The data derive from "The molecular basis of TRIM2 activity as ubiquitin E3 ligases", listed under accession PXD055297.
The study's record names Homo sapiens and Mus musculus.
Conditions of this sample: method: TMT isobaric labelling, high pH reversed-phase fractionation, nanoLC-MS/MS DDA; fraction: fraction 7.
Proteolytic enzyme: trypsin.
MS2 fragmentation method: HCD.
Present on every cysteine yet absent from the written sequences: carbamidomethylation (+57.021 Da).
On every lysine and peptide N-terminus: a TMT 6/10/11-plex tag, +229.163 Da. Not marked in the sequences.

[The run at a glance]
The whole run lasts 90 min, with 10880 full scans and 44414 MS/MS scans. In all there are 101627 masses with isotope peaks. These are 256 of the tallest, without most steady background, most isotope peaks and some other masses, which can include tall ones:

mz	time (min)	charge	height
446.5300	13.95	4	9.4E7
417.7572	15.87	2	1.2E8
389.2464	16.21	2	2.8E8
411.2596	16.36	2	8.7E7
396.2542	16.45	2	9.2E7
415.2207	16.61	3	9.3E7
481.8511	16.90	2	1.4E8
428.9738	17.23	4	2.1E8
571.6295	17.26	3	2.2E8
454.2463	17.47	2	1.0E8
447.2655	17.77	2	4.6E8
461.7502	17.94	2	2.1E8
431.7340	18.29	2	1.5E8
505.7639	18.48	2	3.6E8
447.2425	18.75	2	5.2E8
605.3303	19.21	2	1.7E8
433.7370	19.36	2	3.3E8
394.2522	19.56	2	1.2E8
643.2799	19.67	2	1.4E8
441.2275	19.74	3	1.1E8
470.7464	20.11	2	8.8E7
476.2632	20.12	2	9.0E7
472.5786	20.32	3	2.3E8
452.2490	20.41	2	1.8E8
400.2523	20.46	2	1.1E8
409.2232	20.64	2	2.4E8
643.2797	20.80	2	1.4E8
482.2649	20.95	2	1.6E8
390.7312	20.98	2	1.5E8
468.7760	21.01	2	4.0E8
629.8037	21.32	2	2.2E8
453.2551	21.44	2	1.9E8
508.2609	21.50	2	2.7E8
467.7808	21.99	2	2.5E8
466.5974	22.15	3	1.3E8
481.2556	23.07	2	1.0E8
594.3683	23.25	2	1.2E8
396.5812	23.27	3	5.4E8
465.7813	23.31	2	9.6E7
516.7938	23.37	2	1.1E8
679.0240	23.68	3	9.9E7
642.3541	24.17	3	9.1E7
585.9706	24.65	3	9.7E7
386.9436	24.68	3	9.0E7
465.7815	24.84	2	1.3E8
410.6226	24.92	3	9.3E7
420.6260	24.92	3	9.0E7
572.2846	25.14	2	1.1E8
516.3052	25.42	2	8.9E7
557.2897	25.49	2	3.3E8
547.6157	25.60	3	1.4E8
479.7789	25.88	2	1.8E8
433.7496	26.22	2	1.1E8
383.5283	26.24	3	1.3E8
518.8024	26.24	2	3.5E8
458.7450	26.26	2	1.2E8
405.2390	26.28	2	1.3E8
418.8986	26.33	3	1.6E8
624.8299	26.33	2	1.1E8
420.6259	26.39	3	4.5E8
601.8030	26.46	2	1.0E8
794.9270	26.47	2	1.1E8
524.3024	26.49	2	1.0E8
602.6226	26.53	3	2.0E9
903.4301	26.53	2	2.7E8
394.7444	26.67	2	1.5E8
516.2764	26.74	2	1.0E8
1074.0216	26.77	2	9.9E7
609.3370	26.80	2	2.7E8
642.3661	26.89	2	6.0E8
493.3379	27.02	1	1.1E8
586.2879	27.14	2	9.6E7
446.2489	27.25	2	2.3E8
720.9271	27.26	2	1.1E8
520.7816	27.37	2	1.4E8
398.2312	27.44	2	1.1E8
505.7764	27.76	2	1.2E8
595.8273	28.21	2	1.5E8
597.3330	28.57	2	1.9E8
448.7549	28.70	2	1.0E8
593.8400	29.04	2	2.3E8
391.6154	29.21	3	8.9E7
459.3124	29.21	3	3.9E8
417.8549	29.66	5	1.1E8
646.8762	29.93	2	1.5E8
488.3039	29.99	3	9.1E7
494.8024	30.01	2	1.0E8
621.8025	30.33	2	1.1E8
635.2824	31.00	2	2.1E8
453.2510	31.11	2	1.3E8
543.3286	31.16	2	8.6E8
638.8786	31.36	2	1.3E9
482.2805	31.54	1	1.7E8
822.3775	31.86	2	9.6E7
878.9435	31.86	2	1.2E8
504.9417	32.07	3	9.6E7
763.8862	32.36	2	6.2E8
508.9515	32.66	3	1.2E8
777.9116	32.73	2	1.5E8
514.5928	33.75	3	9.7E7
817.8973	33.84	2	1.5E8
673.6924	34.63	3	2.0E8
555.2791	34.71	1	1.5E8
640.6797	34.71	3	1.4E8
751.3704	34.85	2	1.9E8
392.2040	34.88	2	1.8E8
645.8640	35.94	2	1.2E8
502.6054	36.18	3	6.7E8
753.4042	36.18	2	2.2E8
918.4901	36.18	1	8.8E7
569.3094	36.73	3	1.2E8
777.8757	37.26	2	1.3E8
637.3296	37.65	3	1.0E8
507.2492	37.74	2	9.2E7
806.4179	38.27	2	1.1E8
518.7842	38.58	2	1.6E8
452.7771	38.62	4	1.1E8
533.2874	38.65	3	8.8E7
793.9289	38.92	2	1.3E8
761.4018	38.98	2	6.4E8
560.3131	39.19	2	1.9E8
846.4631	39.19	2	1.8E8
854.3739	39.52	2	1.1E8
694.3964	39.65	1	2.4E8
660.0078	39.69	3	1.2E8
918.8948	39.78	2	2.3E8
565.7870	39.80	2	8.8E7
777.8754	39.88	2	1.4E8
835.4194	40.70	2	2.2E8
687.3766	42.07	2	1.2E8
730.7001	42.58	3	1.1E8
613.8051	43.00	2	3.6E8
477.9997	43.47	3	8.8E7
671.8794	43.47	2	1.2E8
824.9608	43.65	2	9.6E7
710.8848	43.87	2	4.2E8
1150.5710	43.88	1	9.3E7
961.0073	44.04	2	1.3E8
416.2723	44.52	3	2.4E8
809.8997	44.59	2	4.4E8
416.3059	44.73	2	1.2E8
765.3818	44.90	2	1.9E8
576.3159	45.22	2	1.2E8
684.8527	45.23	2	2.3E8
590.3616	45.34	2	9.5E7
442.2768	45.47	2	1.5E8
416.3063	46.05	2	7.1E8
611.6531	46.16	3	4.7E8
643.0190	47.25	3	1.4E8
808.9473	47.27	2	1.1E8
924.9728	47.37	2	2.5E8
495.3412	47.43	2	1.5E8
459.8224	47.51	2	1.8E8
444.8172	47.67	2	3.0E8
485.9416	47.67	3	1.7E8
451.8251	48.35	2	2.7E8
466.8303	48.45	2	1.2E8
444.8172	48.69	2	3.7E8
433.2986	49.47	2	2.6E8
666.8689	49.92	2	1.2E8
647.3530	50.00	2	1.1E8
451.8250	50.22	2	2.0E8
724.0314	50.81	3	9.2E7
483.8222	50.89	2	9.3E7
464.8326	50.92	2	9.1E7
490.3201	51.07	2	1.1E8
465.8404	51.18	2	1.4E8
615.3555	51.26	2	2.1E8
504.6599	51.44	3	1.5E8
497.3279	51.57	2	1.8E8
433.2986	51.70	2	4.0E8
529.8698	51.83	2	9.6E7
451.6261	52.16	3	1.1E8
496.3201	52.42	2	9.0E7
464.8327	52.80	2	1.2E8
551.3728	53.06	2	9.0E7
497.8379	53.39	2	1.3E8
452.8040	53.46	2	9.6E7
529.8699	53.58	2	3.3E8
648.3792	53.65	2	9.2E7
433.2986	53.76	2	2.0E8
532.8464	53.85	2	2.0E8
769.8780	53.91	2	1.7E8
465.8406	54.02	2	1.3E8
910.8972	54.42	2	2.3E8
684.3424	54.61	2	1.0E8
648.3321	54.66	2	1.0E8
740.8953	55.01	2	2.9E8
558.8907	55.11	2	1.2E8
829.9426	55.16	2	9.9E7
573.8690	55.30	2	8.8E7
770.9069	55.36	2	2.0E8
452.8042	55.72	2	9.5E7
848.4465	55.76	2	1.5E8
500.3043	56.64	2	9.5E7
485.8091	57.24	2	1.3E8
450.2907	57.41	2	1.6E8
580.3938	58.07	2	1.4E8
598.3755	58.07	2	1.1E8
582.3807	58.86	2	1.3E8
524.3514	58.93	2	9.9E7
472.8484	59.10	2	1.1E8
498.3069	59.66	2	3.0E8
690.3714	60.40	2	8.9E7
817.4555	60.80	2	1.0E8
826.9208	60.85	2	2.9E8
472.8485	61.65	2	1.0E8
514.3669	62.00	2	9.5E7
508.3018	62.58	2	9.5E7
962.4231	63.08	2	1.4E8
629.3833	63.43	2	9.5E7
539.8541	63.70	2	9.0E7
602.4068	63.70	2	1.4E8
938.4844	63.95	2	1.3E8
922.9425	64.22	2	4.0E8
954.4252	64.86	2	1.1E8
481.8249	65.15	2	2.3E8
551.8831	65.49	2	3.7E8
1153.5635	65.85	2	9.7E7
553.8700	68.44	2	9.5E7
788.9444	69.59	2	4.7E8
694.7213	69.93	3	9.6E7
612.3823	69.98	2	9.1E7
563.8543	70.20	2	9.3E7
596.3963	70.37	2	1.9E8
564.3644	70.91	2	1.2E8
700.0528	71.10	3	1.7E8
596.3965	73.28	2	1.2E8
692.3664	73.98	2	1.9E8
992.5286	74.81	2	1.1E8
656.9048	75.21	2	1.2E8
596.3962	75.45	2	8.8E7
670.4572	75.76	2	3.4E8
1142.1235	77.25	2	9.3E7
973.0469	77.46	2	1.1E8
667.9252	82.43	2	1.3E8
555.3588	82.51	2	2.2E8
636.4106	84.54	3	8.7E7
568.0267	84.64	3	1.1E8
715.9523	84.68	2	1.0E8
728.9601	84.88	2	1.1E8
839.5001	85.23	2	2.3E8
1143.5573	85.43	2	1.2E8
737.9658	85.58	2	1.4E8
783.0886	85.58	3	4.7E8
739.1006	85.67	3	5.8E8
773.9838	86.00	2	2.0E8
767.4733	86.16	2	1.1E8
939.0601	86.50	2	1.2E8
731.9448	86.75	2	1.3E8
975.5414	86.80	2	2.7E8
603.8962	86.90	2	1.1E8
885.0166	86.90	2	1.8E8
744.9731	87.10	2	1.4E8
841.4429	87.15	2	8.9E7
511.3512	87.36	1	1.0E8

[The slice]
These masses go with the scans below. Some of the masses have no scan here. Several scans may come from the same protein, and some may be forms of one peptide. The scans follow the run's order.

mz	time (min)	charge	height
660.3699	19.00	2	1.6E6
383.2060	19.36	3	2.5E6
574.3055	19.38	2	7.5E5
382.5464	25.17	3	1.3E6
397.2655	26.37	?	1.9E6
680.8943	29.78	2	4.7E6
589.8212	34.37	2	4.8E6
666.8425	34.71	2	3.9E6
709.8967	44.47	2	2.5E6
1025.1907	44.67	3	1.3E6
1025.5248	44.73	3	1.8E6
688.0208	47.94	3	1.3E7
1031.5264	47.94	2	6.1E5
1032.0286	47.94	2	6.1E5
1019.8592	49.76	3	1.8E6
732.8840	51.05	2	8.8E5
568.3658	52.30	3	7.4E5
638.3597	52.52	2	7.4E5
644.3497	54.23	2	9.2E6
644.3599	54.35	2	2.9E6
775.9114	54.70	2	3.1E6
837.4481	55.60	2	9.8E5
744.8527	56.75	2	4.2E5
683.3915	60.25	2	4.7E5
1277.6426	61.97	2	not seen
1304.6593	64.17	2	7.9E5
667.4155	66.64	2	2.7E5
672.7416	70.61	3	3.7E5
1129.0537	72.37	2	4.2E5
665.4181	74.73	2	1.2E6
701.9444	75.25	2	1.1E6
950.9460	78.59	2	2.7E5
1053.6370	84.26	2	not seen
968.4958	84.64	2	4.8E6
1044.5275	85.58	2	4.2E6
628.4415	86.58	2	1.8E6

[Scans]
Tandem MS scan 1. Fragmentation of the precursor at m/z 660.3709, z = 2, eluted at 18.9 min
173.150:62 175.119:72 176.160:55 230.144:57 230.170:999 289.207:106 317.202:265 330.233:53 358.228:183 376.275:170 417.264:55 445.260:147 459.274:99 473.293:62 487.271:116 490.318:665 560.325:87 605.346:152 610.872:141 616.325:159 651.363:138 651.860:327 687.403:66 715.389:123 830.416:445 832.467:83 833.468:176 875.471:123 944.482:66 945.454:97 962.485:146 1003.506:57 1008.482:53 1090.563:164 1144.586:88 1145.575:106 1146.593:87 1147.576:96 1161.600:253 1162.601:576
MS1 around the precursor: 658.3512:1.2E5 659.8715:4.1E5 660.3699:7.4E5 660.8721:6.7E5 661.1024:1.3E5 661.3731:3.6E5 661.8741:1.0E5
Labelled peaks: y(1) +K at 376.28; y(2) +N at 490.32; y(3) +D at 605.35; y(6) +GNV at 875.47; b(1) +S at 317.20; b(2) +Q at 445.26; b(4) +GN at 616.33; b(5) +V at 715.39; b(6) +D at 830.42; y(2)-NH3 at 473.29; a(1) at 289.21; a(2) at 417.26; precursor-H2O 2+ at 651.36; precursor-NH3 2+ at 651.86; cleaved tag at 230.17
Rank 1: SQGNVDNK
Reliability: very strong, 99%

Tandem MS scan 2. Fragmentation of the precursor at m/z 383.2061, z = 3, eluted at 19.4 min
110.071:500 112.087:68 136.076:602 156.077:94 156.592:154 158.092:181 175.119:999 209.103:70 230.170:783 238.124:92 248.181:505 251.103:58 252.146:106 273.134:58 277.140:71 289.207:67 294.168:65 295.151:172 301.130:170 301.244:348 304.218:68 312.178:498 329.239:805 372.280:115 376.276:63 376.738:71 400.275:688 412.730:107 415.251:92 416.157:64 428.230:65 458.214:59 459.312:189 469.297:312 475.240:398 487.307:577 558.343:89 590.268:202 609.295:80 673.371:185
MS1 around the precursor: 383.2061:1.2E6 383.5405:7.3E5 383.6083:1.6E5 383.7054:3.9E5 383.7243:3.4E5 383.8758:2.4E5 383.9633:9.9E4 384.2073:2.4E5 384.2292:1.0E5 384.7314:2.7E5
Labelled peaks: y(1) +R at 175.12; y(2) +H at 312.18; y(2) 2+ at 156.59; y(3) +Y at 475.24; y(3) 2+ at 238.12; y(4) +D at 590.27; b(1) +V at 329.24; b(2) +A at 400.28; b(3) +S at 487.31; b(4) +A at 558.34; b(5) +D at 673.37; y(1)-NH3 at 158.09; y(2)-H2O at 294.17; y(2)-NH3 at 295.15; y(3)-NH3 at 458.21; b(3)-H2O at 469.30; a(1) at 301.24; a(2) at 372.28; a(3) at 459.31; internal-YH-CO at 273.13; internal-YH at 301.13; internal-DYH at 416.16; imm H at 110.07; imm R-NH3 at 112.09; imm Y at 136.08; cleaved tag at 230.17
Rank 1: VASADYHR
Reliability: very strong, 99%

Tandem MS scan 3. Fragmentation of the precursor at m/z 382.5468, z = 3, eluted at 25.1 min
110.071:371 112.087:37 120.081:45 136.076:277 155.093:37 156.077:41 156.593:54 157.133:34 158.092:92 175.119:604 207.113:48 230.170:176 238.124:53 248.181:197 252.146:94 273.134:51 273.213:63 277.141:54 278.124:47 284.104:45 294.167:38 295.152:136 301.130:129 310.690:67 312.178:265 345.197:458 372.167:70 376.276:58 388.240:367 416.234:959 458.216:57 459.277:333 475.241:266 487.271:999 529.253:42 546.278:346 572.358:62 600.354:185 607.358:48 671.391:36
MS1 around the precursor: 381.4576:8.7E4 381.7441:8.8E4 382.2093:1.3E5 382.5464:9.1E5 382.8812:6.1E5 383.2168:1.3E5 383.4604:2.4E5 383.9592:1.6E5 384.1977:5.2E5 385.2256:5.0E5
Labelled peaks: y(1) +R at 175.12; y(2) +H at 312.18; y(2) 2+ at 156.59; y(3) +Y at 475.24; y(3) 2+ at 238.12; y(4) +A at 546.28; b(1) +D at 345.20; b(2) +A at 416.23; b(3) +A at 487.27; b(4) +L at 600.35; b(5) +A at 671.39; y(1)-NH3 at 158.09; y(2)-H2O at 294.17; y(2)-NH3 at 295.15; y(3)-NH3 at 458.22; y(4)-NH3 at 529.25; a(2) at 388.24; a(3) at 459.28; a(4) at 572.36; internal-YH-CO at 273.13; internal-YH at 301.13; internal-AYH at 372.17; imm H at 110.07; imm R-NH3 at 112.09; imm Y at 136.08; cleaved tag at 230.17
Rank 1: DAALAYHR
Reliability: very strong, 99%

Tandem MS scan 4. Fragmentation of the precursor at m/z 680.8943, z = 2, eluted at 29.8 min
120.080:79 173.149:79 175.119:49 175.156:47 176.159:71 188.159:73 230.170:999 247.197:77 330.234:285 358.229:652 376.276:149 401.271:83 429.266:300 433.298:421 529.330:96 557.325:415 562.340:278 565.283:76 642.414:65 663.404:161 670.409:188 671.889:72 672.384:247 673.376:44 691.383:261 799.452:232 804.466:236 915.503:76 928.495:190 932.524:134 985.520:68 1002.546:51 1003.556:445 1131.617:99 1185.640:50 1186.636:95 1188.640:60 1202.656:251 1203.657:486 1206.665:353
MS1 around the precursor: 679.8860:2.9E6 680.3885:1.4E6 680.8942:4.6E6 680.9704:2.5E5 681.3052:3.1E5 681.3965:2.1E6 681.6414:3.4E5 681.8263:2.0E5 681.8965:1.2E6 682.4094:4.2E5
Labelled peaks: y(1) +K at 376.28; y(2) +G at 433.30; y(3) +E at 562.34; y(4) +E at 691.38; y(5) +L at 804.47; y(6) +Q at 932.52; y(7) +A at 1003.56; b(1) +Q at 358.23; b(2) +A at 429.27; b(3) +Q at 557.33; b(4) +L at 670.41; b(5) +E at 799.45; b(6) +E at 928.50; b(7) +G at 985.52; y(4)-H2O at 673.38; y(6)-NH3 at 915.50; a(1) at 330.23; a(2) at 401.27; a(3) at 529.33; a(4) at 642.41; precursor-H2O 2+ at 671.89; precursor-NH3 2+ at 672.38; cleaved tag at 230.17
Rank 1: QAQLEEGK
Reliability: very strong, 99%

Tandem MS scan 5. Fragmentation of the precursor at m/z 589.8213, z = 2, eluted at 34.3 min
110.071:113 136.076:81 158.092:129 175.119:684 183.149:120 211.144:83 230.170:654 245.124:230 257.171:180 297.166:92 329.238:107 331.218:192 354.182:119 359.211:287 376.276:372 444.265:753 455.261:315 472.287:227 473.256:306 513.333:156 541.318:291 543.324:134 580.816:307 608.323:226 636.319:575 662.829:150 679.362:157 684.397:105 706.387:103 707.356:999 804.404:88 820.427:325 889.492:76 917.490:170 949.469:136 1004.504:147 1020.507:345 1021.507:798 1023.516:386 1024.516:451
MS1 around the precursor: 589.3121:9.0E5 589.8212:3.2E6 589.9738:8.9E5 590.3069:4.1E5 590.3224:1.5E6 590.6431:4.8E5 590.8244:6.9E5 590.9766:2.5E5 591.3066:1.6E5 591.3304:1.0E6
Labelled peaks: y(1) +R at 175.12; y(4) +PLS at 472.29; y(5) +A at 543.32; y(6) +Y at 706.39; y(7) +N at 820.43; b(1) +E at 359.21; b(2) +N at 473.26; b(3) +Y at 636.32; b(4) +A at 707.36; b(5) +P at 804.40; b(6) +L at 917.49; y(1)-NH3 at 158.09; y(2)-NH3 at 245.12; y(4)-NH3 at 455.26; a(1) at 331.22; a(3) at 608.32; a(4) at 679.36; a(6) at 889.49; precursor-H2O 2+ at 580.82; internal-PL-CO at 183.15; internal-PL at 211.14; imm Y at 136.08; cleaved tag at 230.17
Rank 1: ENYAPLSR
Reliability: very strong, 99%

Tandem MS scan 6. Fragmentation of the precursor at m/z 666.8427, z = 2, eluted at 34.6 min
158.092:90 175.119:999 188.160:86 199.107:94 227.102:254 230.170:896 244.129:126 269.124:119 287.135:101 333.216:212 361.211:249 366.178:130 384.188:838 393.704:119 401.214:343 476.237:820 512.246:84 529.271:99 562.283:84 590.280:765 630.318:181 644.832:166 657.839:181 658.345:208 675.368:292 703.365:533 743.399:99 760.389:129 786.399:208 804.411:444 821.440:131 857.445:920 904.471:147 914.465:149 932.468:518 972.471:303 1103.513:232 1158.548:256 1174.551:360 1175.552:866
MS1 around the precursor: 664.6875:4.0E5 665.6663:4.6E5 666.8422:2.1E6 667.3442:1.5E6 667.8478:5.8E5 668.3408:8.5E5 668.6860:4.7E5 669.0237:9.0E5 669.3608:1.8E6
Labelled peaks: y(1) +R at 175.12; y(3) +PE at 401.21; y(4) +Q at 529.27; y(5) +T at 630.32; y(6) +I at 743.40; y(7) +N at 857.45; y(8) +D at 972.47; b(1) +M at 361.21; b(2) +D at 476.24; b(3) +N at 590.28; b(4) +I at 703.37; b(5) +T at 804.41; b(6) +Q at 932.47; y(1)-NH3 at 158.09; y(2)-NH3 at 287.14; y(3)-NH3 at 384.19; y(4)-NH3 at 512.25; b(5)-H2O at 786.40; b(6)-H2O at 914.47; a(1) at 333.22; a(3) at 562.28; a(4) at 675.37; a(6) at 904.47; precursor-H2O 2+ at 657.84; internal-PE-CO at 199.11; internal-PE at 227.10; cleaved tag at 230.17; precursor-H2O 2+ isotope at 658.35
Rank 1: MDNITQPER
Reliability: very strong, 99%

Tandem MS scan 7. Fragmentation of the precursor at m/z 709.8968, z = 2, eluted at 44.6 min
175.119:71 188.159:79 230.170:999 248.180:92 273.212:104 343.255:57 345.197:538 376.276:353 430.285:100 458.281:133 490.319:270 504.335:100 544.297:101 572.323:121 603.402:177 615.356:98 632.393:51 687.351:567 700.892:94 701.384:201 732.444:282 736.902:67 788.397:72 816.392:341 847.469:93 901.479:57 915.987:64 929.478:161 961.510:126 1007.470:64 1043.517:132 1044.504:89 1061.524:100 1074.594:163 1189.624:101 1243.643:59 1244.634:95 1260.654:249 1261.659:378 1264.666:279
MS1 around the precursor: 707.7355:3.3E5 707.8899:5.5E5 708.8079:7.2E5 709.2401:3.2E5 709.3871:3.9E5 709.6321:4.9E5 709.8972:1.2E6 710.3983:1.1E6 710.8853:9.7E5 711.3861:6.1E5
Labelled peaks: y(1) +K at 376.28; y(2) +N at 490.32; y(3) +I at 603.40; y(4) +E at 732.44; y(5) +D at 847.47; y(6) +N at 961.51; y(7) +L at 1074.59; b(1) +D at 345.20; b(2) +L at 458.28; b(3) +N at 572.32; b(4) +D at 687.35; b(5) +E at 816.39; b(6) +I at 929.48; b(7) +N at 1043.52; a(2) at 430.29; a(5) at 788.40; a(6) at 901.48; precursor-H2O 2+ at 700.89; precursor-NH3 2+ at 701.38; cleaved tag at 230.17
Rank 1: DLNDEINK
Reliability: very strong, 99%

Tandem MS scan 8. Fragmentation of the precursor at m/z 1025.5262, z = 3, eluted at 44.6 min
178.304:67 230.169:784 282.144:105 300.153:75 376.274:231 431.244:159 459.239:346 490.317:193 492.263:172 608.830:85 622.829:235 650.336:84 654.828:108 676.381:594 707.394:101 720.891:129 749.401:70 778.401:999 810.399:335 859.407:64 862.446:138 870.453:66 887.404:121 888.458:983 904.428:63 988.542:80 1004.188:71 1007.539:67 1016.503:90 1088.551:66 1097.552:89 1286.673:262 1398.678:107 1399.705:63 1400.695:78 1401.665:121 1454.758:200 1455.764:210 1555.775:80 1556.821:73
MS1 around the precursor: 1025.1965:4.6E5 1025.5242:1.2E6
Labelled peaks: y(1) +K at 376.27; y(2) +N at 490.32; y(4) +GE at 676.38; y(6) +PD at 888.46; y(10) at 1286.67; y(12) +PA at 1454.76; b(3) +GGD at 459.24; b(8) 2+ at 654.83; b(11) 2+ +PVD at 810.40; y(6)-H2O at 870.45; a(3) at 431.24; internal-PTT-H2O at 282.14; internal-PTT at 300.15; cleaved tag at 230.17; y(12) isotope at 1455.76
Rank 1: GGDM(+15.99)SEEKPVDPAPTTVPDGENK at M+1
Reliability: strong, 90%

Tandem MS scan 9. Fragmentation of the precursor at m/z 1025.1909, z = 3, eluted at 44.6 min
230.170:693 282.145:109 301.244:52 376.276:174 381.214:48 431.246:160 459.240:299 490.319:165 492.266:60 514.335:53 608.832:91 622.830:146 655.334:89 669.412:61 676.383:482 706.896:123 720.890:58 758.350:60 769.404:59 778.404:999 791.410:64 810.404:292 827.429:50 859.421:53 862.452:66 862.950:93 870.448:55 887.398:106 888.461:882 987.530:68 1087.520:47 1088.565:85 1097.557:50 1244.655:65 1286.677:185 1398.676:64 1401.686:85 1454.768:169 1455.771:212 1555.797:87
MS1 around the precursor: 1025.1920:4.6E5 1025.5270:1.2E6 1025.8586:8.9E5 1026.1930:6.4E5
Labelled peaks: y(1) +K at 376.28; y(2) +N at 490.32; y(4) +GE at 676.38; y(5) +D at 791.41; y(6) +P at 888.46; y(7) +V at 987.53; y(10) +PTT at 1286.68; y(12) +PA at 1454.77; b(3) +GGD at 459.24; b(11) 2+ at 810.40; y(6)-H2O at 870.45; b(6)-CH4SO at 758.35; b(7)-CH4SO at 887.40; b(8)-CH4SO at 1244.66; b(11)-CH4SO at 1555.80; a(3) at 431.25; internal-KPVD at 669.41; cleaved tag at 230.17; y(12) isotope at 1455.77
Rank 1: GGDM(+15.99)SEEKPVDPAPTTVPDGENK
Reliability: strong, 90%

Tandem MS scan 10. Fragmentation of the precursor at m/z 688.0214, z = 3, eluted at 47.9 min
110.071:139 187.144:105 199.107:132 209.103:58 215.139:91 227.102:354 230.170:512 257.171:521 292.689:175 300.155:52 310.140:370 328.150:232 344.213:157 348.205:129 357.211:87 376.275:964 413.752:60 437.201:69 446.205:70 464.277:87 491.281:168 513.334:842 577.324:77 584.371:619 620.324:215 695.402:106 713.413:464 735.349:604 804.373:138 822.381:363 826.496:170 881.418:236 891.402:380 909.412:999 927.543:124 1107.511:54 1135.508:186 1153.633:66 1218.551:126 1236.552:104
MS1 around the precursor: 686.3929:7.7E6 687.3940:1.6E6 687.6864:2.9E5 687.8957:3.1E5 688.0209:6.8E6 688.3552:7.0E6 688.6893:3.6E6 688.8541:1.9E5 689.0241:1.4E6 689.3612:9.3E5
Labelled peaks: y(1) +K at 376.28; y(2) +H at 513.33; y(2) 2+ at 257.17; y(3) +A at 584.37; y(3) 2+ at 292.69; y(4) +E at 713.41; y(4) 2+ at 357.21; y(5) +L at 826.50; y(5) 2+ at 413.75; y(6) +T at 927.54; y(6) 2+ at 464.28; y(8) +PE at 1153.63; y(8) 2+ at 577.32; b(1) +N at 344.21; b(2) +F at 491.28; b(3) +E at 620.32; b(4) +D at 735.35; b(5) +S at 822.38; b(6) +S at 909.41; b(8) +PE at 1135.51; b(9) +T at 1236.55; y(4)-H2O at 695.40; y(4)-H2O 2+ at 348.21; b(5)-H2O at 804.37; b(6)-H2O at 891.40; b(9)-H2O at 1218.55; a(6) at 881.42; a(8) at 1107.51; internal-TL-CO at 187.14; internal-PE-CO at 199.11; internal-AH at 209.10; internal-TL at 215.14; internal-PE at 227.10; internal-PET-H2O at 310.14; internal-PET at 328.15; imm H at 110.07; cleaved tag at 230.17
Rank 1: NFEDSSPETLEAHK
Reliability: very strong, 99%

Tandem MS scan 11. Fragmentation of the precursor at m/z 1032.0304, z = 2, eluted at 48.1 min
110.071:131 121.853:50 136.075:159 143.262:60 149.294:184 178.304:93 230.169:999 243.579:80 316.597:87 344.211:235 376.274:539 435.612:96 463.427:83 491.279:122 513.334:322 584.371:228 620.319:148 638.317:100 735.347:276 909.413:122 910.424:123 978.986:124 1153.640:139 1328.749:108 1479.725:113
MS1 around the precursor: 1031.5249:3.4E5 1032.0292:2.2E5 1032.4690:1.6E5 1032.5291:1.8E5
Labelled peaks: y(1) +K at 376.27; y(2) +H at 513.33; y(3) +A at 584.37; y(8) at 1153.64; b(1) +N at 344.21; b(2) +F at 491.28; b(3) +E at 620.32; b(4) +D at 735.35; b(6) +SS at 909.41; imm H at 110.07; cleaved tag at 230.17; b(6) isotope at 910.42
Rank 1: NFEDSSPETLEAHK at M+1
Reliability: very strong, 99%

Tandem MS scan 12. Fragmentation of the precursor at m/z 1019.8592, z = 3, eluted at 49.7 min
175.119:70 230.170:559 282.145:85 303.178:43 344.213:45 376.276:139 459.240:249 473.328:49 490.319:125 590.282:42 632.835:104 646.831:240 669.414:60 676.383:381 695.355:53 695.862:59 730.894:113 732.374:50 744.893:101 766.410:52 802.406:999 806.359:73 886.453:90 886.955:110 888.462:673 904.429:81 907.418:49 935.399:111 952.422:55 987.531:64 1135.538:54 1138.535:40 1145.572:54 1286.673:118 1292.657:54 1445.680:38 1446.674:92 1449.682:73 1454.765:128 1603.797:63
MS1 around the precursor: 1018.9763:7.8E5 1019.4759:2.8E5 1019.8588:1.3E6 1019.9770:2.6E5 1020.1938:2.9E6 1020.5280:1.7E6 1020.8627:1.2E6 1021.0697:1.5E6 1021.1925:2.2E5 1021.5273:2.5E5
Compared with scan 9, the neutral mass is about 16.00 Da lighter. Recurring here: that scan's b(3), y(1), y(2), y(4), y(6), y(7), y(10) and y(12). Moved by the same mass, divided by the ion's charge: scan 9's b(11) 2+ to 802.41.
Labelled peaks: y(1) +K at 376.28; y(2) +N at 490.32; y(4) +GE at 676.38; y(6) +PD at 888.46; y(7) +V at 987.53; y(10) +PTT at 1286.67; y(12) +PA at 1454.77; b(2) +GG at 344.21; b(3) +D at 459.24; b(4) +M at 590.28; b(6) +SE at 806.36; b(7) +E at 935.40; b(8) +K at 1292.66; b(8) 2+ at 646.83; b(9) 2+ +P at 695.36; b(10) 2+ +V at 744.89; b(11) +D at 1603.80; b(11) 2+ at 802.41; b(13) 2+ +PA at 886.45; internal-KPVD at 669.41; cleaved tag at 230.17; b(9) 2+ isotope at 695.86; b(13) 2+ isotope at 886.96
Rank 1: GGDMSEEKPVDPAPTTVPDGENK
Reliability: very strong, 99%

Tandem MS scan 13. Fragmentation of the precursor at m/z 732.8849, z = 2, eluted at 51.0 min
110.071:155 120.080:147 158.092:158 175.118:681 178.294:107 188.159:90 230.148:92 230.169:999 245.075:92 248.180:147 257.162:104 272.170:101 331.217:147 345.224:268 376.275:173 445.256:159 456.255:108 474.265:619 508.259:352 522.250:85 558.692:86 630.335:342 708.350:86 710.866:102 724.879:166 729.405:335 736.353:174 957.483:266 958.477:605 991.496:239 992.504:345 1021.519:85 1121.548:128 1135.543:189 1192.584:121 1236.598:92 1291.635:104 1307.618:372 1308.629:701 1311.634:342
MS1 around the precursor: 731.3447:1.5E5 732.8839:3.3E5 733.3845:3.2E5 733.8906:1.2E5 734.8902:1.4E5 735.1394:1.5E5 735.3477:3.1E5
Labelled peaks: y(1) +R at 175.12; y(3) +AV at 345.22; y(4) +E at 474.27; y(6) +FD at 736.35; b(1) +T at 331.22; b(2) +N at 445.26; b(4) +AN at 630.34; b(5) +V at 729.41; b(7) +FD at 991.50; y(1)-NH3 at 158.09; y(2)-NH3 at 257.16; y(4)-H2O at 456.26; imm F at 120.08; cleaved tag at 230.17
Rank 1: TNANVFDEAVR
Reliability: very strong, 99%

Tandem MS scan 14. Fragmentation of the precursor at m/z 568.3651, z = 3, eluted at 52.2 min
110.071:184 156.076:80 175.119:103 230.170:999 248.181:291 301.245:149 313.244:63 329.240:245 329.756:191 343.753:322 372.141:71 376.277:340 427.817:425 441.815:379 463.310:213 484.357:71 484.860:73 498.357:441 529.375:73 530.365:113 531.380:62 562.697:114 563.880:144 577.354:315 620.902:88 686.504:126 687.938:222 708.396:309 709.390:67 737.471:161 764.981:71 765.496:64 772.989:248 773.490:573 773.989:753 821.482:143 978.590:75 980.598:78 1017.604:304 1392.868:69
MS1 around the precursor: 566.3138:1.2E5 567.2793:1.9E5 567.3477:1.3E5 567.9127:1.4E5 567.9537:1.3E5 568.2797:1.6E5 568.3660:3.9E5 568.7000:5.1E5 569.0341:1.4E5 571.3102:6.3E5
Labelled peaks: y(1) +K at 376.28; y(2) +S at 463.31; y(3) +N at 577.35; y(4) +M at 708.40; y(5) +L at 821.48; y(7) +PV at 1017.60; y(8) 2+ +K at 687.94; b(1) +V at 329.24; b(2) +K at 686.50; b(2) 2+ at 343.75; b(4) 2+ +PV at 441.82; b(5) 2+ +L at 498.36; b(6) 2+ +M at 563.88; b(7) 2+ +N at 620.90; a(1) at 301.25; precursor-NH3 3+ at 562.70; cleaved tag at 230.17
Rank 1: VKPVLMNSK
Reliability: very strong, 99%

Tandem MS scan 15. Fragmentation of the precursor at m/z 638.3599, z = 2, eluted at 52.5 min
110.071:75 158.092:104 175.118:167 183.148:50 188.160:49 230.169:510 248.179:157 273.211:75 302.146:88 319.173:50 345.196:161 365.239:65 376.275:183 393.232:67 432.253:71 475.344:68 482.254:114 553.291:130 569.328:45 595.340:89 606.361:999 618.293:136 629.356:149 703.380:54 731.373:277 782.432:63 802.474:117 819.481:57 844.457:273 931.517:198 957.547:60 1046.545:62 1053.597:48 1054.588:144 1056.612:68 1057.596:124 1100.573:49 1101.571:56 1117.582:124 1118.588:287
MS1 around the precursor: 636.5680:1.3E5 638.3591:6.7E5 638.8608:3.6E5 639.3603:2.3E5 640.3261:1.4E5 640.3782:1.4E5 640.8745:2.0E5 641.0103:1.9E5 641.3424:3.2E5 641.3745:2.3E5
Labelled peaks: y(1) +R at 175.12; y(3) +GS at 319.17; y(4) +L at 432.25; y(8) at 802.47; y(9) +E at 931.52; b(1) +D at 345.20; b(4) +EGS at 618.29; b(5) +L at 731.37; b(6) +L at 844.46; b(7) +L at 957.55; y(1)-NH3 at 158.09; y(3)-NH3 at 302.15; y(8)-NH3 2+ at 393.23; a(5) at 703.38; precursor-H2O 2+ at 629.36; cleaved tag at 230.17
Rank 1: DEGSLLLGSR
Reliability: very strong, 99%

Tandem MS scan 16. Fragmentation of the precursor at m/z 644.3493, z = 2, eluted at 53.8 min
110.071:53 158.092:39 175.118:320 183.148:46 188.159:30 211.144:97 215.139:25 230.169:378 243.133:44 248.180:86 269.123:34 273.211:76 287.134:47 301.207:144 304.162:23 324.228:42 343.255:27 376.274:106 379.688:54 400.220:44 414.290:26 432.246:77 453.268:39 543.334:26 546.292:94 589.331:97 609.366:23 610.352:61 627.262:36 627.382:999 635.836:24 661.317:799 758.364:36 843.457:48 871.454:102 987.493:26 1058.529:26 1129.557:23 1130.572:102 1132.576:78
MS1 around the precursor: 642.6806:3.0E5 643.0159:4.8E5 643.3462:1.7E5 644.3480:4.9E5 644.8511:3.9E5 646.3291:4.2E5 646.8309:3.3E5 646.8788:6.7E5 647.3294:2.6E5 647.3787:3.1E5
Labelled peaks: y(1) +R at 175.12; y(2) +E at 304.16; y(5) +PLL at 627.38; y(8) +MND at 987.49; b(1) +A at 301.21; b(2) +M at 432.25; b(3) +N at 546.29; b(4) +D at 661.32; b(5) +P at 758.36; b(6) +L at 871.45; y(1)-NH3 at 158.09; y(2)-NH3 at 287.13; y(3)-NH3 at 400.22; y(5)-H2O at 609.37; y(5)-NH3 at 610.35; a(1) at 273.21; a(6) at 843.46; precursor-NH3 2+ at 635.84; internal-PL-CO at 183.15; internal-PL at 211.14; internal-LE-CO at 215.14; internal-LE at 243.13; internal-PLL at 324.23; internal-PLLE at 453.27; cleaved tag at 230.17
Rank 1: AMNDPLLER
Reliability: very strong, 99%

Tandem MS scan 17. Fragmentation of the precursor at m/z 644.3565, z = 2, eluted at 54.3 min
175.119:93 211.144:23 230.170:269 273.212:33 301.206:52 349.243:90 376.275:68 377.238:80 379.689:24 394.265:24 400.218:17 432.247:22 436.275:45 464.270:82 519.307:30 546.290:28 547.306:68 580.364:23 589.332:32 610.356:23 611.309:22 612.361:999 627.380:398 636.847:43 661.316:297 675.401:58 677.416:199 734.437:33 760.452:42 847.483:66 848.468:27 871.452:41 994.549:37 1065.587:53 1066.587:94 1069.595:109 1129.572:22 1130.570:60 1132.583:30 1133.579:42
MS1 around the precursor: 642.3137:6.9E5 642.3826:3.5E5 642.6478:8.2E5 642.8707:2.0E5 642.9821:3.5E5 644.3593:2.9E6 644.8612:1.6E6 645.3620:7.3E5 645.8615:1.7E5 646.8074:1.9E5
The same precursor as scan 16. The peaks in common include that scan's b(1), b(2), b(3), b(4), b(6), y(1) and y(5).
Labelled peaks: y(1) +R at 175.12; y(5) at 627.38; b(1) +A at 301.21; b(2) +M at 432.25; b(3) +N at 546.29; b(4) +D at 661.32; b(6) +PL at 871.45; y(3)-NH3 at 400.22; y(5)-NH3 at 610.36; a(1) at 273.21; cleaved tag at 230.17
Rank 1: AMNDPLLER
Reliability: strong, 90%

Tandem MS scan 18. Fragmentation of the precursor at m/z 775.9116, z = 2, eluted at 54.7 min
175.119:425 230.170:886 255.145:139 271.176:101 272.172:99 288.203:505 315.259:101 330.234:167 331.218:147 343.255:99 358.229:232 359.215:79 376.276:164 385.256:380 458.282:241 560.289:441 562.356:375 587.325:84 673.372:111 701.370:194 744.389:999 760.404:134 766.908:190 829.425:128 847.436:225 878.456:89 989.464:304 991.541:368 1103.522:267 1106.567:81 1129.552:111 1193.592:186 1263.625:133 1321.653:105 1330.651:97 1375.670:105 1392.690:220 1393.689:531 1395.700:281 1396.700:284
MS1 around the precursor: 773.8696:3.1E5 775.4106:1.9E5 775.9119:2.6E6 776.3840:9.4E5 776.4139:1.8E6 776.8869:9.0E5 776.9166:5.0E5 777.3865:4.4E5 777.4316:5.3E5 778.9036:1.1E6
Labelled peaks: y(1) +R at 175.12; y(2) +I at 288.20; y(8) at 878.46; y(9) +L at 991.54; y(10) +D at 1106.57; y(11) +S at 1193.59; b(1) +Q at 358.23; b(3) +SD at 560.29; b(4) +L at 673.37; b(5) +S at 760.40; b(6) +S at 847.44; b(10) at 1263.63; y(2)-NH3 at 271.18; b(6)-H2O at 829.43; a(1) at 330.23; precursor-H2O 2+ at 766.91; cleaved tag at 230.17
Rank 1: QSDLSSISSEIR
Reliability: very strong, 99%

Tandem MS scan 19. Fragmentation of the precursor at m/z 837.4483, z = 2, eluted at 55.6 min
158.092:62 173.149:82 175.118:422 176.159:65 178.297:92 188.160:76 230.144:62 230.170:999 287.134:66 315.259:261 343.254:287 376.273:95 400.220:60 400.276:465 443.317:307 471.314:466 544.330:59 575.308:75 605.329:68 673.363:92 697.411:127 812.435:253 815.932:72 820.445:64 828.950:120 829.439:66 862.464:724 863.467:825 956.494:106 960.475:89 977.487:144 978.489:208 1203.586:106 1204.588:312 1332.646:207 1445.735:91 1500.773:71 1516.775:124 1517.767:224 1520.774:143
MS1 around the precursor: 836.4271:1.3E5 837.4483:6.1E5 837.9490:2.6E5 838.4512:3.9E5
Labelled peaks: y(1) +R at 175.12; y(5) at 605.33; y(8) +SGI at 862.46; y(9) +N(+0.98) at 977.49; y(11) +PE at 1203.59; b(1) +L at 343.25; b(2) +G at 400.28; b(3) +A at 471.31; b(5) +PE at 697.41; b(6) +N(+0.98) at 812.44; b(8) +SG at 956.49; y(1)-NH3 at 158.09; y(2)-NH3 at 287.13; y(3)-NH3 at 400.22; a(1) at 315.26; a(3) at 443.32; cleaved tag at 230.17
Rank 1: LGAPEN(+0.98)SGISTLER
Reliability: very strong, 99%

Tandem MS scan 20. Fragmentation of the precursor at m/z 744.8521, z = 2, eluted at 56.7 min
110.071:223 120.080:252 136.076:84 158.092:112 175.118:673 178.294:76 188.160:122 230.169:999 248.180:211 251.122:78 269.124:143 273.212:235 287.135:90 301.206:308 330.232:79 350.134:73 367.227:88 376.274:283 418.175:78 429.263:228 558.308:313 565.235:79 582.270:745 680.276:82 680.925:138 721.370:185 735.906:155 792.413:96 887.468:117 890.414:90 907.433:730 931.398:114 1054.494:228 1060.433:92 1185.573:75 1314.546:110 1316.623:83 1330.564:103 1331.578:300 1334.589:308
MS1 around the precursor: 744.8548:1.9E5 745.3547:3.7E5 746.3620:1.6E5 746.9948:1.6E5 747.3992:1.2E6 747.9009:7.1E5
Labelled peaks: y(1) +R at 175.12; y(4) +FME at 582.27; y(7) +YAD at 931.40; y(8) +E at 1060.43; b(1) +A at 301.21; b(2) +Q at 429.26; b(3) +E at 558.31; b(4) +Y at 721.37; b(5) +A at 792.41; b(6) +D at 907.43; b(7) +F at 1054.49; y(1)-NH3 at 158.09; y(2)-NH3 at 287.14; y(3)-NH3 at 418.18; y(4)-NH3 at 565.24; y(5)-NH3 at 680.28; b(6)-NH3 at 890.41; a(1) at 273.21; internal-YAD at 350.13; imm F at 120.08; imm Y at 136.08; cleaved tag at 230.17
Rank 1: AQEYADFMER
Reliability: very strong, 99%

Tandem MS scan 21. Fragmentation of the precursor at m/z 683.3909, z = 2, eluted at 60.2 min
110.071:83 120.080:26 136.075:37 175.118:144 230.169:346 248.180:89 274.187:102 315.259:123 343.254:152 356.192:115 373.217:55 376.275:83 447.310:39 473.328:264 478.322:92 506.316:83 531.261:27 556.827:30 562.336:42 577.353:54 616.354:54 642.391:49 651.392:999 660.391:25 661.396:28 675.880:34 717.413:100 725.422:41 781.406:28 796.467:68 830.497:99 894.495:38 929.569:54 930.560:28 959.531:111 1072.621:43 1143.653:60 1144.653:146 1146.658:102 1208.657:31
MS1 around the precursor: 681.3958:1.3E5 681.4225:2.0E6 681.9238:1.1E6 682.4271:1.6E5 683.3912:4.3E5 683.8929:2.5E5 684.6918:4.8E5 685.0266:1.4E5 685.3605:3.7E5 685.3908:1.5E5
Labelled peaks: y(1) +R at 175.12; y(3) +PT at 373.22; y(6) +GLV at 642.39; b(1) +L at 343.25; b(2) +Y at 506.32; b(3) +A at 577.35; b(5) +M(+15.99)G at 781.41; b(6) +L at 894.50; y(3)-NH3 at 356.19; y(8)-CH4SO at 796.47; y(9)-CH4SO at 959.53; b(4)-CH4SO at 660.39; b(5)-CH4SO at 717.41; b(6)-CH4SO at 830.50; b(7)-CH4SO at 929.57; a(1) at 315.26; a(2) at 478.32; precursor-CH4SO 2+ at 651.39; imm Y at 136.08; cleaved tag at 230.17
Rank 1: LYAM(+15.99)GLVPTR
Reliability: very strong, 99%

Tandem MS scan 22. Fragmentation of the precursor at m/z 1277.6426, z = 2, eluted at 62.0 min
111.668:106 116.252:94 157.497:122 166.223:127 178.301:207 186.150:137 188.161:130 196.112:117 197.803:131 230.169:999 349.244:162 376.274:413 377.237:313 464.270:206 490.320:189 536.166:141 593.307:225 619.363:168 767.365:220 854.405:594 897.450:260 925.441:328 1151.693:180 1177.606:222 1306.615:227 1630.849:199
Labelled peaks: y(1) +K at 376.27; y(2) +N at 490.32; y(3) +E at 619.36; y(9) at 1177.61; y(10) +E at 1306.62; b(1) +F at 377.24; b(2) +S at 464.27; b(3) +E at 593.31; b(5) +SS at 767.37; b(6) +S at 854.41; b(7) +A at 925.44; a(1) at 349.24; a(7) at 897.45; cleaved tag at 230.17
Rank 1: FSESSSAPIIEGSGEVEENK
Reliability: strong, 95%

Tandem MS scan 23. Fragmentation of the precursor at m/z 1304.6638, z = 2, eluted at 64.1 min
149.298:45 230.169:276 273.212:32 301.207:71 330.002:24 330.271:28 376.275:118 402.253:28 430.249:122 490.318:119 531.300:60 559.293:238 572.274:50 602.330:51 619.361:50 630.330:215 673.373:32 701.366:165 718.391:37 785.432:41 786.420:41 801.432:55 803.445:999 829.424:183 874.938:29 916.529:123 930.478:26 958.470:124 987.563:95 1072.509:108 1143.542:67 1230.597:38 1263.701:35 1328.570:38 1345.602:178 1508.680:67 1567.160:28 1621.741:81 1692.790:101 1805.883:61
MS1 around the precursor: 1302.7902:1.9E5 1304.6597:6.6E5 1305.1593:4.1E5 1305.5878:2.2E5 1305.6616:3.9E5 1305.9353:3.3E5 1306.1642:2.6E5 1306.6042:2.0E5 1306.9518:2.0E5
Labelled peaks: y(1) +K at 376.28; y(2) +N at 490.32; y(3) +E at 619.36; y(5) +PS at 803.45; y(6) +I at 916.53; y(7) +A at 987.56; y(9) +YL at 1263.70; b(1) +A at 301.21; b(2) +E at 430.25; b(3) +E at 559.29; b(4) +A at 630.33; b(5) +A at 701.37; b(6) +Q at 829.42; b(7) +E at 958.47; b(8) +N at 1072.51; b(9) +A at 1143.54; b(11) +SD at 1345.60; b(12) +Y at 1508.68; b(13) +L at 1621.74; b(14) +A at 1692.79; b(15) +I at 1805.88; y(3)-NH3 at 602.33; y(5)-H2O at 785.43; y(5)-NH3 at 786.42; b(11)-NH3 at 1328.57; a(1) at 273.21; a(2) at 402.25; a(3) at 531.30; a(5) at 673.37; a(6) at 801.43; a(7) at 930.48; cleaved tag at 230.17
Rank 1: AEEAAQENASDYLAIPSENK
Reliability: very strong, 99%

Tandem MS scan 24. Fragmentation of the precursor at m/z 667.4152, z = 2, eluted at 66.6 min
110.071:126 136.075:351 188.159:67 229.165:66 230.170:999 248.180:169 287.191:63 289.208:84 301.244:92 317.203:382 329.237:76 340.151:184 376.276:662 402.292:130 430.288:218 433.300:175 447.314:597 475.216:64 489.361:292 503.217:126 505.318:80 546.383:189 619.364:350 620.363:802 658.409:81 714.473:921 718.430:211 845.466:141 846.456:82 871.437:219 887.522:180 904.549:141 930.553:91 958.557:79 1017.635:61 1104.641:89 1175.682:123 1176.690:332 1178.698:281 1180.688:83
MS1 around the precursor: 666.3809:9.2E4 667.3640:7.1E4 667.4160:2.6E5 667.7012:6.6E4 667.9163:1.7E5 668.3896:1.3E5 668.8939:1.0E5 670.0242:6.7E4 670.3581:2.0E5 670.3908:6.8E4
Labelled peaks: y(1) +K at 376.28; y(2) +I at 489.36; y(4) +PQ at 714.47; y(5) +W(+3.99) at 904.55; y(6) +L at 1017.64; b(1) +S at 317.20; b(2) +L at 430.29; b(3) +W(+3.99) at 620.36; b(5) +PQ at 845.47; b(6) +I at 958.56; y(5)-NH3 at 887.52; a(1) at 289.21; a(2) at 402.29; precursor-H2O 2+ at 658.41; cleaved tag at 230.17
Rank 1: SLW(+3.99)PQIK
Reliability: strong, 90%

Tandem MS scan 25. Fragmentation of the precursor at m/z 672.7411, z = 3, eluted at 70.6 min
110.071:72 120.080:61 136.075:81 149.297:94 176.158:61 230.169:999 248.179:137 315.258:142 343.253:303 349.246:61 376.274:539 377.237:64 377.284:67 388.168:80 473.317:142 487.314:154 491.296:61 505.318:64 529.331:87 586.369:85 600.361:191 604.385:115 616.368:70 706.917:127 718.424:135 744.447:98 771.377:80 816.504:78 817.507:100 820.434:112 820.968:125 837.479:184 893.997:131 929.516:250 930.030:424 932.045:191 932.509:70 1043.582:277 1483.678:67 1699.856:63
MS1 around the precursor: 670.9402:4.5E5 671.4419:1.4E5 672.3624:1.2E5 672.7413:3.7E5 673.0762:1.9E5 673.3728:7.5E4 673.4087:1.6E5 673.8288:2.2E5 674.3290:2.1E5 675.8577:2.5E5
Labelled peaks: y(1) +K at 376.27; y(2) +D at 491.30; y(3) +L at 604.39; y(4) +N at 718.42; y(5) +V at 817.51; y(7) +PE at 1043.58; y(9) 2+ +SK at 744.45; y(10) 2+ +W at 837.48; b(1) +L at 343.25; b(2) +W at 529.33; b(3) +S at 616.37; b(4) 2+ +K at 487.31; b(6) 2+ +PE at 600.36; b(8) 2+ +VN at 706.92; b(10) 2+ +LD at 820.97; y(3)-H2O at 586.37; y(6)-NH3 at 929.52; a(1) at 315.26; cleaved tag at 230.17
Rank 1: LWSKPEVNLDK
Reliability: very strong, 99%

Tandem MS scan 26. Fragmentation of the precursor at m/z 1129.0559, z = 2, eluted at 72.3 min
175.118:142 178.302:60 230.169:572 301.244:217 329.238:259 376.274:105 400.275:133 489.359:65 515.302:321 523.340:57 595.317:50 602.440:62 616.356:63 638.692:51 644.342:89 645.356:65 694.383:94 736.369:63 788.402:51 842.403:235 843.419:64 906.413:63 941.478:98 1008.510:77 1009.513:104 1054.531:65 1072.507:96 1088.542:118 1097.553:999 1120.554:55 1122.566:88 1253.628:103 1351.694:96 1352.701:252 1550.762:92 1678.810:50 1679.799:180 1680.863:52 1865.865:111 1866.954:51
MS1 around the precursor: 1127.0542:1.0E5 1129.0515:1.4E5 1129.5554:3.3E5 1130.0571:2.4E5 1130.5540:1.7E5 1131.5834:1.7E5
Labelled peaks: y(1) +R at 175.12; y(5) at 595.32; y(6) +V at 694.38; y(9) +GQE at 1008.51; y(12) +VML at 1351.69; b(1) +V at 329.24; b(2) +A at 400.28; b(3) +D at 515.30; b(4) +E at 644.34; b(6) +M(+15.99)D at 906.41; y(15)-CH4SO at 1678.81; b(6)-CH4SO at 842.40; b(7)-CH4SO at 941.48; b(15)-NH3 at 1865.87; a(1) at 301.24; precursor-NH3 2+ at 1120.55; cleaved tag at 230.17
Rank 1: VADEM(+15.99)DVMLGQEVGYSIR
Reliability: very strong, 99%

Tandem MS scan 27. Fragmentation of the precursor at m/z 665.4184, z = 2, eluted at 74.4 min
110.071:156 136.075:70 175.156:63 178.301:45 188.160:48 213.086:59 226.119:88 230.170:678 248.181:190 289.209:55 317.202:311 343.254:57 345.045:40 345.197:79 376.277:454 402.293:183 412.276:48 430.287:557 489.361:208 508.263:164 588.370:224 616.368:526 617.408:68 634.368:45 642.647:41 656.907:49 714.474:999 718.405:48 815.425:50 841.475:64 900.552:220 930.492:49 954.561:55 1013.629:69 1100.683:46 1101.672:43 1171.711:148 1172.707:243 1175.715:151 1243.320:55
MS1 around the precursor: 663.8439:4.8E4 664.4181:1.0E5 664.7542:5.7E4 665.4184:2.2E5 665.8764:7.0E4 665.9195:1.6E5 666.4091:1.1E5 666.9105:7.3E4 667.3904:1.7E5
Compared with scan 24, the neutral mass is about 3.99 Da lighter. Recurring here: scan 24's b(1), b(2), y(1), y(2) and y(4). Shifted by that mass: scan 24's b(3) to 616.37, b(5) to 841.48, b(6) to 954.56, y(5) to 900.55, y(6) to 1013.63.
Labelled peaks: y(1) +K at 376.28; y(2) +I at 489.36; y(4) +PQ at 714.47; y(5) +W at 900.55; y(6) +L at 1013.63; b(1) +S at 317.20; b(2) +L at 430.29; b(3) +W at 616.37; b(5) +PQ at 841.48; b(6) +I at 954.56; b(2)-H2O at 412.28; a(1) at 289.21; a(2) at 402.29; a(3) at 588.37; precursor-NH3 2+ at 656.91; internal-PQ at 226.12; cleaved tag at 230.17
Rank 1: SLWPQIK
Reliability: very strong, 99%

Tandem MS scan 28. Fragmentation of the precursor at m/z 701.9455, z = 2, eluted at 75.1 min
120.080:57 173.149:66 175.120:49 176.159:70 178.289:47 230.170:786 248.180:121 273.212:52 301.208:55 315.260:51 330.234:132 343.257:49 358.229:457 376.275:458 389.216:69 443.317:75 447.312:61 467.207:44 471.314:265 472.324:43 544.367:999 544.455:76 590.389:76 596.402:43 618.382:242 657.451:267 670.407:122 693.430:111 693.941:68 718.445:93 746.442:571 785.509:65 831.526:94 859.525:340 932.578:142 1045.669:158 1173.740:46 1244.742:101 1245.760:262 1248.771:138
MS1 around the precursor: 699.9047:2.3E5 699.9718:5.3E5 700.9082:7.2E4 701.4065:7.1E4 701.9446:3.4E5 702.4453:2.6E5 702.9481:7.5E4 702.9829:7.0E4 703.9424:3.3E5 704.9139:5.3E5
Labelled peaks: y(1) +K at 376.28; y(2) +A at 447.31; y(3) +P at 544.37; y(4) +L at 657.45; y(5) +Q at 785.51; y(6) +F at 932.58; y(7) +L at 1045.67; b(1) +Q at 358.23; b(2) +L at 471.31; b(3) +F at 618.38; b(4) +Q at 746.44; b(5) +L at 859.53; a(1) at 330.23; a(2) at 443.32; a(3) at 590.39; a(4) at 718.45; a(5) at 831.53; precursor-NH3 2+ at 693.43; internal-LFQ at 389.22; imm F at 120.08; cleaved tag at 230.17
Rank 1: QLFQLPAK
Reliability: very strong, 99%

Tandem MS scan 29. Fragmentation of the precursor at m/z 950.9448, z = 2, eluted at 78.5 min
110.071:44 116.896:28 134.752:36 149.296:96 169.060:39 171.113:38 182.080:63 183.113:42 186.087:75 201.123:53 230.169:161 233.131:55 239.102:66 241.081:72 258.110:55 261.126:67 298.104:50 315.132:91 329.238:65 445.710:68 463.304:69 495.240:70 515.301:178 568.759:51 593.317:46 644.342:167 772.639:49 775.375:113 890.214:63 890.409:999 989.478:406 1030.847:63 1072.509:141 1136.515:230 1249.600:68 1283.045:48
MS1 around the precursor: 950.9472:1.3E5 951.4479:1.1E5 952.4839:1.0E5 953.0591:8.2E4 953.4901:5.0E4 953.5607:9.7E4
Compared with scan 26, this peptide measures about 356.22 Da lighter. Shared peaks include scan 26's b(1), b(3) and b(4). Shifted by that mass: scan 26's y(5) to 239.10 (y(2) here).
Labelled peaks: y(1) +Y at 182.08; y(2) +G at 239.10; b(1) +V at 329.24; b(3) +AD at 515.30; b(4) +E at 644.34; b(5) +M at 775.38; b(6) +D at 890.41; b(7) +V at 989.48; b(8) +M(+15.99) at 1136.52; b(9) +L at 1249.60; b(8)-CH4SO at 1072.51; internal-LG at 171.11; internal-GQ at 186.09; internal-M(+15.99)L-CO at 233.13; internal-QE at 258.11; internal-M(+15.99)L at 261.13; cleaved tag at 230.17
Rank 1: VADEMDVM(+15.99)LGQEVGY
Reliability: very strong, 99%

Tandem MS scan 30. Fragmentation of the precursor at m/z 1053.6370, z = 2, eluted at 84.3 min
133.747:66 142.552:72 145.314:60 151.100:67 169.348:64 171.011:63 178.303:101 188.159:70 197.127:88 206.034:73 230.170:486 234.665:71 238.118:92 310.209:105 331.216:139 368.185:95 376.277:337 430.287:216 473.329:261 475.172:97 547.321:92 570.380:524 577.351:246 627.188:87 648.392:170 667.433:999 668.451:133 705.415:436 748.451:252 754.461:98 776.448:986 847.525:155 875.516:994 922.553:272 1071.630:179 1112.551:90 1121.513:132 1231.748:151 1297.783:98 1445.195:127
Labelled peaks: y(1) +K at 376.28; y(2) +P at 473.33; y(3) +P at 570.38; y(4) +P at 667.43; y(5) +S at 754.46; y(7) +PA at 922.55; y(10) +PVL at 1231.75; b(1) +T at 331.22; b(2) +V at 430.29; b(3) +F at 577.35; b(4) +A at 648.39; b(5) +G at 705.42; b(6) +A at 776.45; b(7) +V at 875.52; b(9) +PV at 1071.63; a(6) at 748.45; a(7) at 847.53; internal-VP at 197.13; internal-PVL at 310.21; cleaved tag at 230.17
Rank 1: TVFAGAVPVLPASPPPK
Reliability: very strong, 99%

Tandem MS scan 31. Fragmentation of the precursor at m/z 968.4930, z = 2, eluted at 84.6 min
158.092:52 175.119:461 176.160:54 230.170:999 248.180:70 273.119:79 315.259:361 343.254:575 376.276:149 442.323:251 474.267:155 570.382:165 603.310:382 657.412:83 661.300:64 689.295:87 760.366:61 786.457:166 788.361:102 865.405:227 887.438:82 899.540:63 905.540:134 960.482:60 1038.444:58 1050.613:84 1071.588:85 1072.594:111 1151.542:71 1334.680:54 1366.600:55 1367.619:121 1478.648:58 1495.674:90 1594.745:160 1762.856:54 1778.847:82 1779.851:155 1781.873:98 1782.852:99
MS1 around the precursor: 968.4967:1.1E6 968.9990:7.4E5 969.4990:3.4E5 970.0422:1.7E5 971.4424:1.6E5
Labelled peaks: y(1) +R at 175.12; y(4) +ALD at 474.27; y(5) +E at 603.31; y(7) +FD at 865.41; y(12) at 1366.60; b(1) +I at 343.25; b(2) +V at 442.32; b(3) +Q at 570.38; b(4) +S at 657.41; b(5) +E at 786.46; b(6) +I at 899.54; b(8) +GD at 1071.59; y(1)-NH3 at 158.09; y(2)-NH3 at 273.12; y(14)-H2O 2+ at 788.36; a(1) at 315.26; cleaved tag at 230.17; b(8) isotope at 1072.59
Rank 1: IVQSEIGDFDEALDR
Reliability: very strong, 99%

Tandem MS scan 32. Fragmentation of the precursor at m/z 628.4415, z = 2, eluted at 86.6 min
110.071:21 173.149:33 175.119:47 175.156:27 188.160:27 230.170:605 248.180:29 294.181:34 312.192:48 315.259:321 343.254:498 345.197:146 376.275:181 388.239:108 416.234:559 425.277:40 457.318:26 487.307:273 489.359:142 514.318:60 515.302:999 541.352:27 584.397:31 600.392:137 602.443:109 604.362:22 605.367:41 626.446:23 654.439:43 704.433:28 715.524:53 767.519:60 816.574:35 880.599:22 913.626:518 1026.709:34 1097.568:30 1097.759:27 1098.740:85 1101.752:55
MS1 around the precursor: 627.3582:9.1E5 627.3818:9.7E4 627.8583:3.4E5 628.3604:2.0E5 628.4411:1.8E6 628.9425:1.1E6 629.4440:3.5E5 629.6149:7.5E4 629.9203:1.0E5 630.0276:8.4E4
Labelled peaks: y(1) +K at 376.28; y(2) +L at 489.36; y(3) +L at 602.44; y(4) +L at 715.52; y(5) +T at 816.57; y(6) +P at 913.63; y(6) 2+ at 457.32; b(1) +L at 343.25; b(3) +PT at 541.35; b(4) +L at 654.44; b(5) +L at 767.52; b(6) +L at 880.60; a(1) at 315.26; a(4) at 626.45; internal-PTL-H2O at 294.18; internal-PTL at 312.19; internal-PTLL at 425.28; cleaved tag at 230.17
Rank 1: LPTLLLK
Reliability: moderate, 80%
Runners-up: IPTIIIK - very weak, 15%

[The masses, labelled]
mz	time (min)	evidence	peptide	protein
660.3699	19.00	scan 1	SQGNVDNK	Morf4l2
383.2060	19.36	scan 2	VASADYHR	Morf4l2
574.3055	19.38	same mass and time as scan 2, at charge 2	VASADYHR	Morf4l2
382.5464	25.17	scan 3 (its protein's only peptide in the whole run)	DAALAYHR	Srebf2 (rests on one peptide)
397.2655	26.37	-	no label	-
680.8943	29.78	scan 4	QAQLEEGK	Isy1
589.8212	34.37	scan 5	ENYAPLSR	Uqcrc2
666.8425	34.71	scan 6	MDNITQPER	Ipo11
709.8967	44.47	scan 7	DLNDEINK	Isy1
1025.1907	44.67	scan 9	GGDM(+15.99)SEEKPVDPAPTTVPDGENK	Tmx2
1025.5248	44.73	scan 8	GGDM(+15.99)SEEKPVDPAPTTVPDGENK at M+1	Tmx2
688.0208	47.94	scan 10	NFEDSSPETLEAHK	Ipo11
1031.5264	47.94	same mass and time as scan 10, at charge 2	NFEDSSPETLEAHK	Ipo11
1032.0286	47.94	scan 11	NFEDSSPETLEAHK at M+1	Ipo11
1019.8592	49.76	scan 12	GGDMSEEKPVDPAPTTVPDGENK	Tmx2
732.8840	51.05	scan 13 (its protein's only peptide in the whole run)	TNANVFDEAVR	Fbh1 (rests on one peptide)
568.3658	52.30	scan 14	VKPVLMNSK	Eps15l1
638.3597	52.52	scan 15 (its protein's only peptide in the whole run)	DEGSLLLGSR	Lrrc41 (rests on one peptide)
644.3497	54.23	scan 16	AMNDPLLER	Dhx15
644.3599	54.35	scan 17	AMNDPLLER	Dhx15
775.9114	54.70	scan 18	QSDLSSISSEIR	Vps52
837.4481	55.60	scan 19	LGAPEN(+0.98)SGISTLER	Farp1
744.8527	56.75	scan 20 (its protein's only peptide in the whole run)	AQEYADFMER	Brinp2 (rests on one peptide)
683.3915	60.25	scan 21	LYAM(+15.99)GLVPTR	Imp3
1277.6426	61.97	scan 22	FSESSSAPIIEGSGEVEENK	Vcan
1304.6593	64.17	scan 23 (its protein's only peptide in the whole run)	AEEAAQENASDYLAIPSENK	Scn3b (rests on one peptide)
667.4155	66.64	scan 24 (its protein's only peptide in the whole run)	SLW(+3.99)PQIK	Aldh4a1 (rests on one peptide)
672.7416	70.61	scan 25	LWSKPEVNLDK	Vcan
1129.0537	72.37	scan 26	VADEM(+15.99)DVMLGQEVGYSIR	Dhx15
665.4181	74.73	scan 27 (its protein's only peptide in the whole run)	SLWPQIK	Aldh4a1 (rests on one peptide)
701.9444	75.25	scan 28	QLFQLPAK	Morf4l2
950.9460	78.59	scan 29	VADEMDVM(+15.99)LGQEVGY	Dhx15
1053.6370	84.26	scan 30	TVFAGAVPVLPASPPPK	Eps15l1
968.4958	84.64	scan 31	IVQSEIGDFDEALDR	Farp1
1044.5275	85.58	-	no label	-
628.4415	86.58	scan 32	LPTLLLK (I or L uncertain)	Imp3 (or a close relative)

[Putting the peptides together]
- Scans 1, 2 and 28: 3 peptides of Mortality factor 4-like protein 2 (Morf4l2, Q9R0Q4). These scans cover residues 145-152, 168-175 and 278-285 of its 288 residues.
- Scans 4 and 7: 2 peptides of Pre-mRNA-splicing factor ISY1 homolog (Isy1, Q69ZQ2). These scans cover residues 17-24 and 72-79 of its 285 residues.
- Scans 6, 10 and 11: 2 peptides of Importin-11 (Ipo11, Q8K2V6). These scans cover residues 338-351 and 836-844 of its 975 residues.
- Scans 14 and 30: 2 peptides of Epidermal growth factor receptor substrate 15-like 1 (Eps15l1, Q60902). These scans cover residues 150-158 and 217-233 of its 907 residues.
- Scans 16, 17, 26 and 29: 3 peptides of ATP-dependent RNA helicase DHX15 (Dhx15, O35286). These scans cover residues 205-222 and 245-253 of its 795 residues.
- Scans 19 and 31: 2 peptides of FERM, ARHGEF and pleckstrin domain-containing protein 1 (Farp1, F8VPU2). These scans cover residues 14-27 and 163-177 of its 1048 residues.
- Scans 21 and 32: 2 peptides of U3 small nucleolar ribonucleoprotein protein IMP3 (Imp3, Q921Y2). These scans cover residues 83-92 and 111-117 of its 184 residues. 1 of the peptides could also come from a close relative.
- Scans 22 and 25: 2 peptides of Versican core protein (Vcan, Q62059). These scans cover residues 1598-1617 and 2069-2079 of its 3357 residues.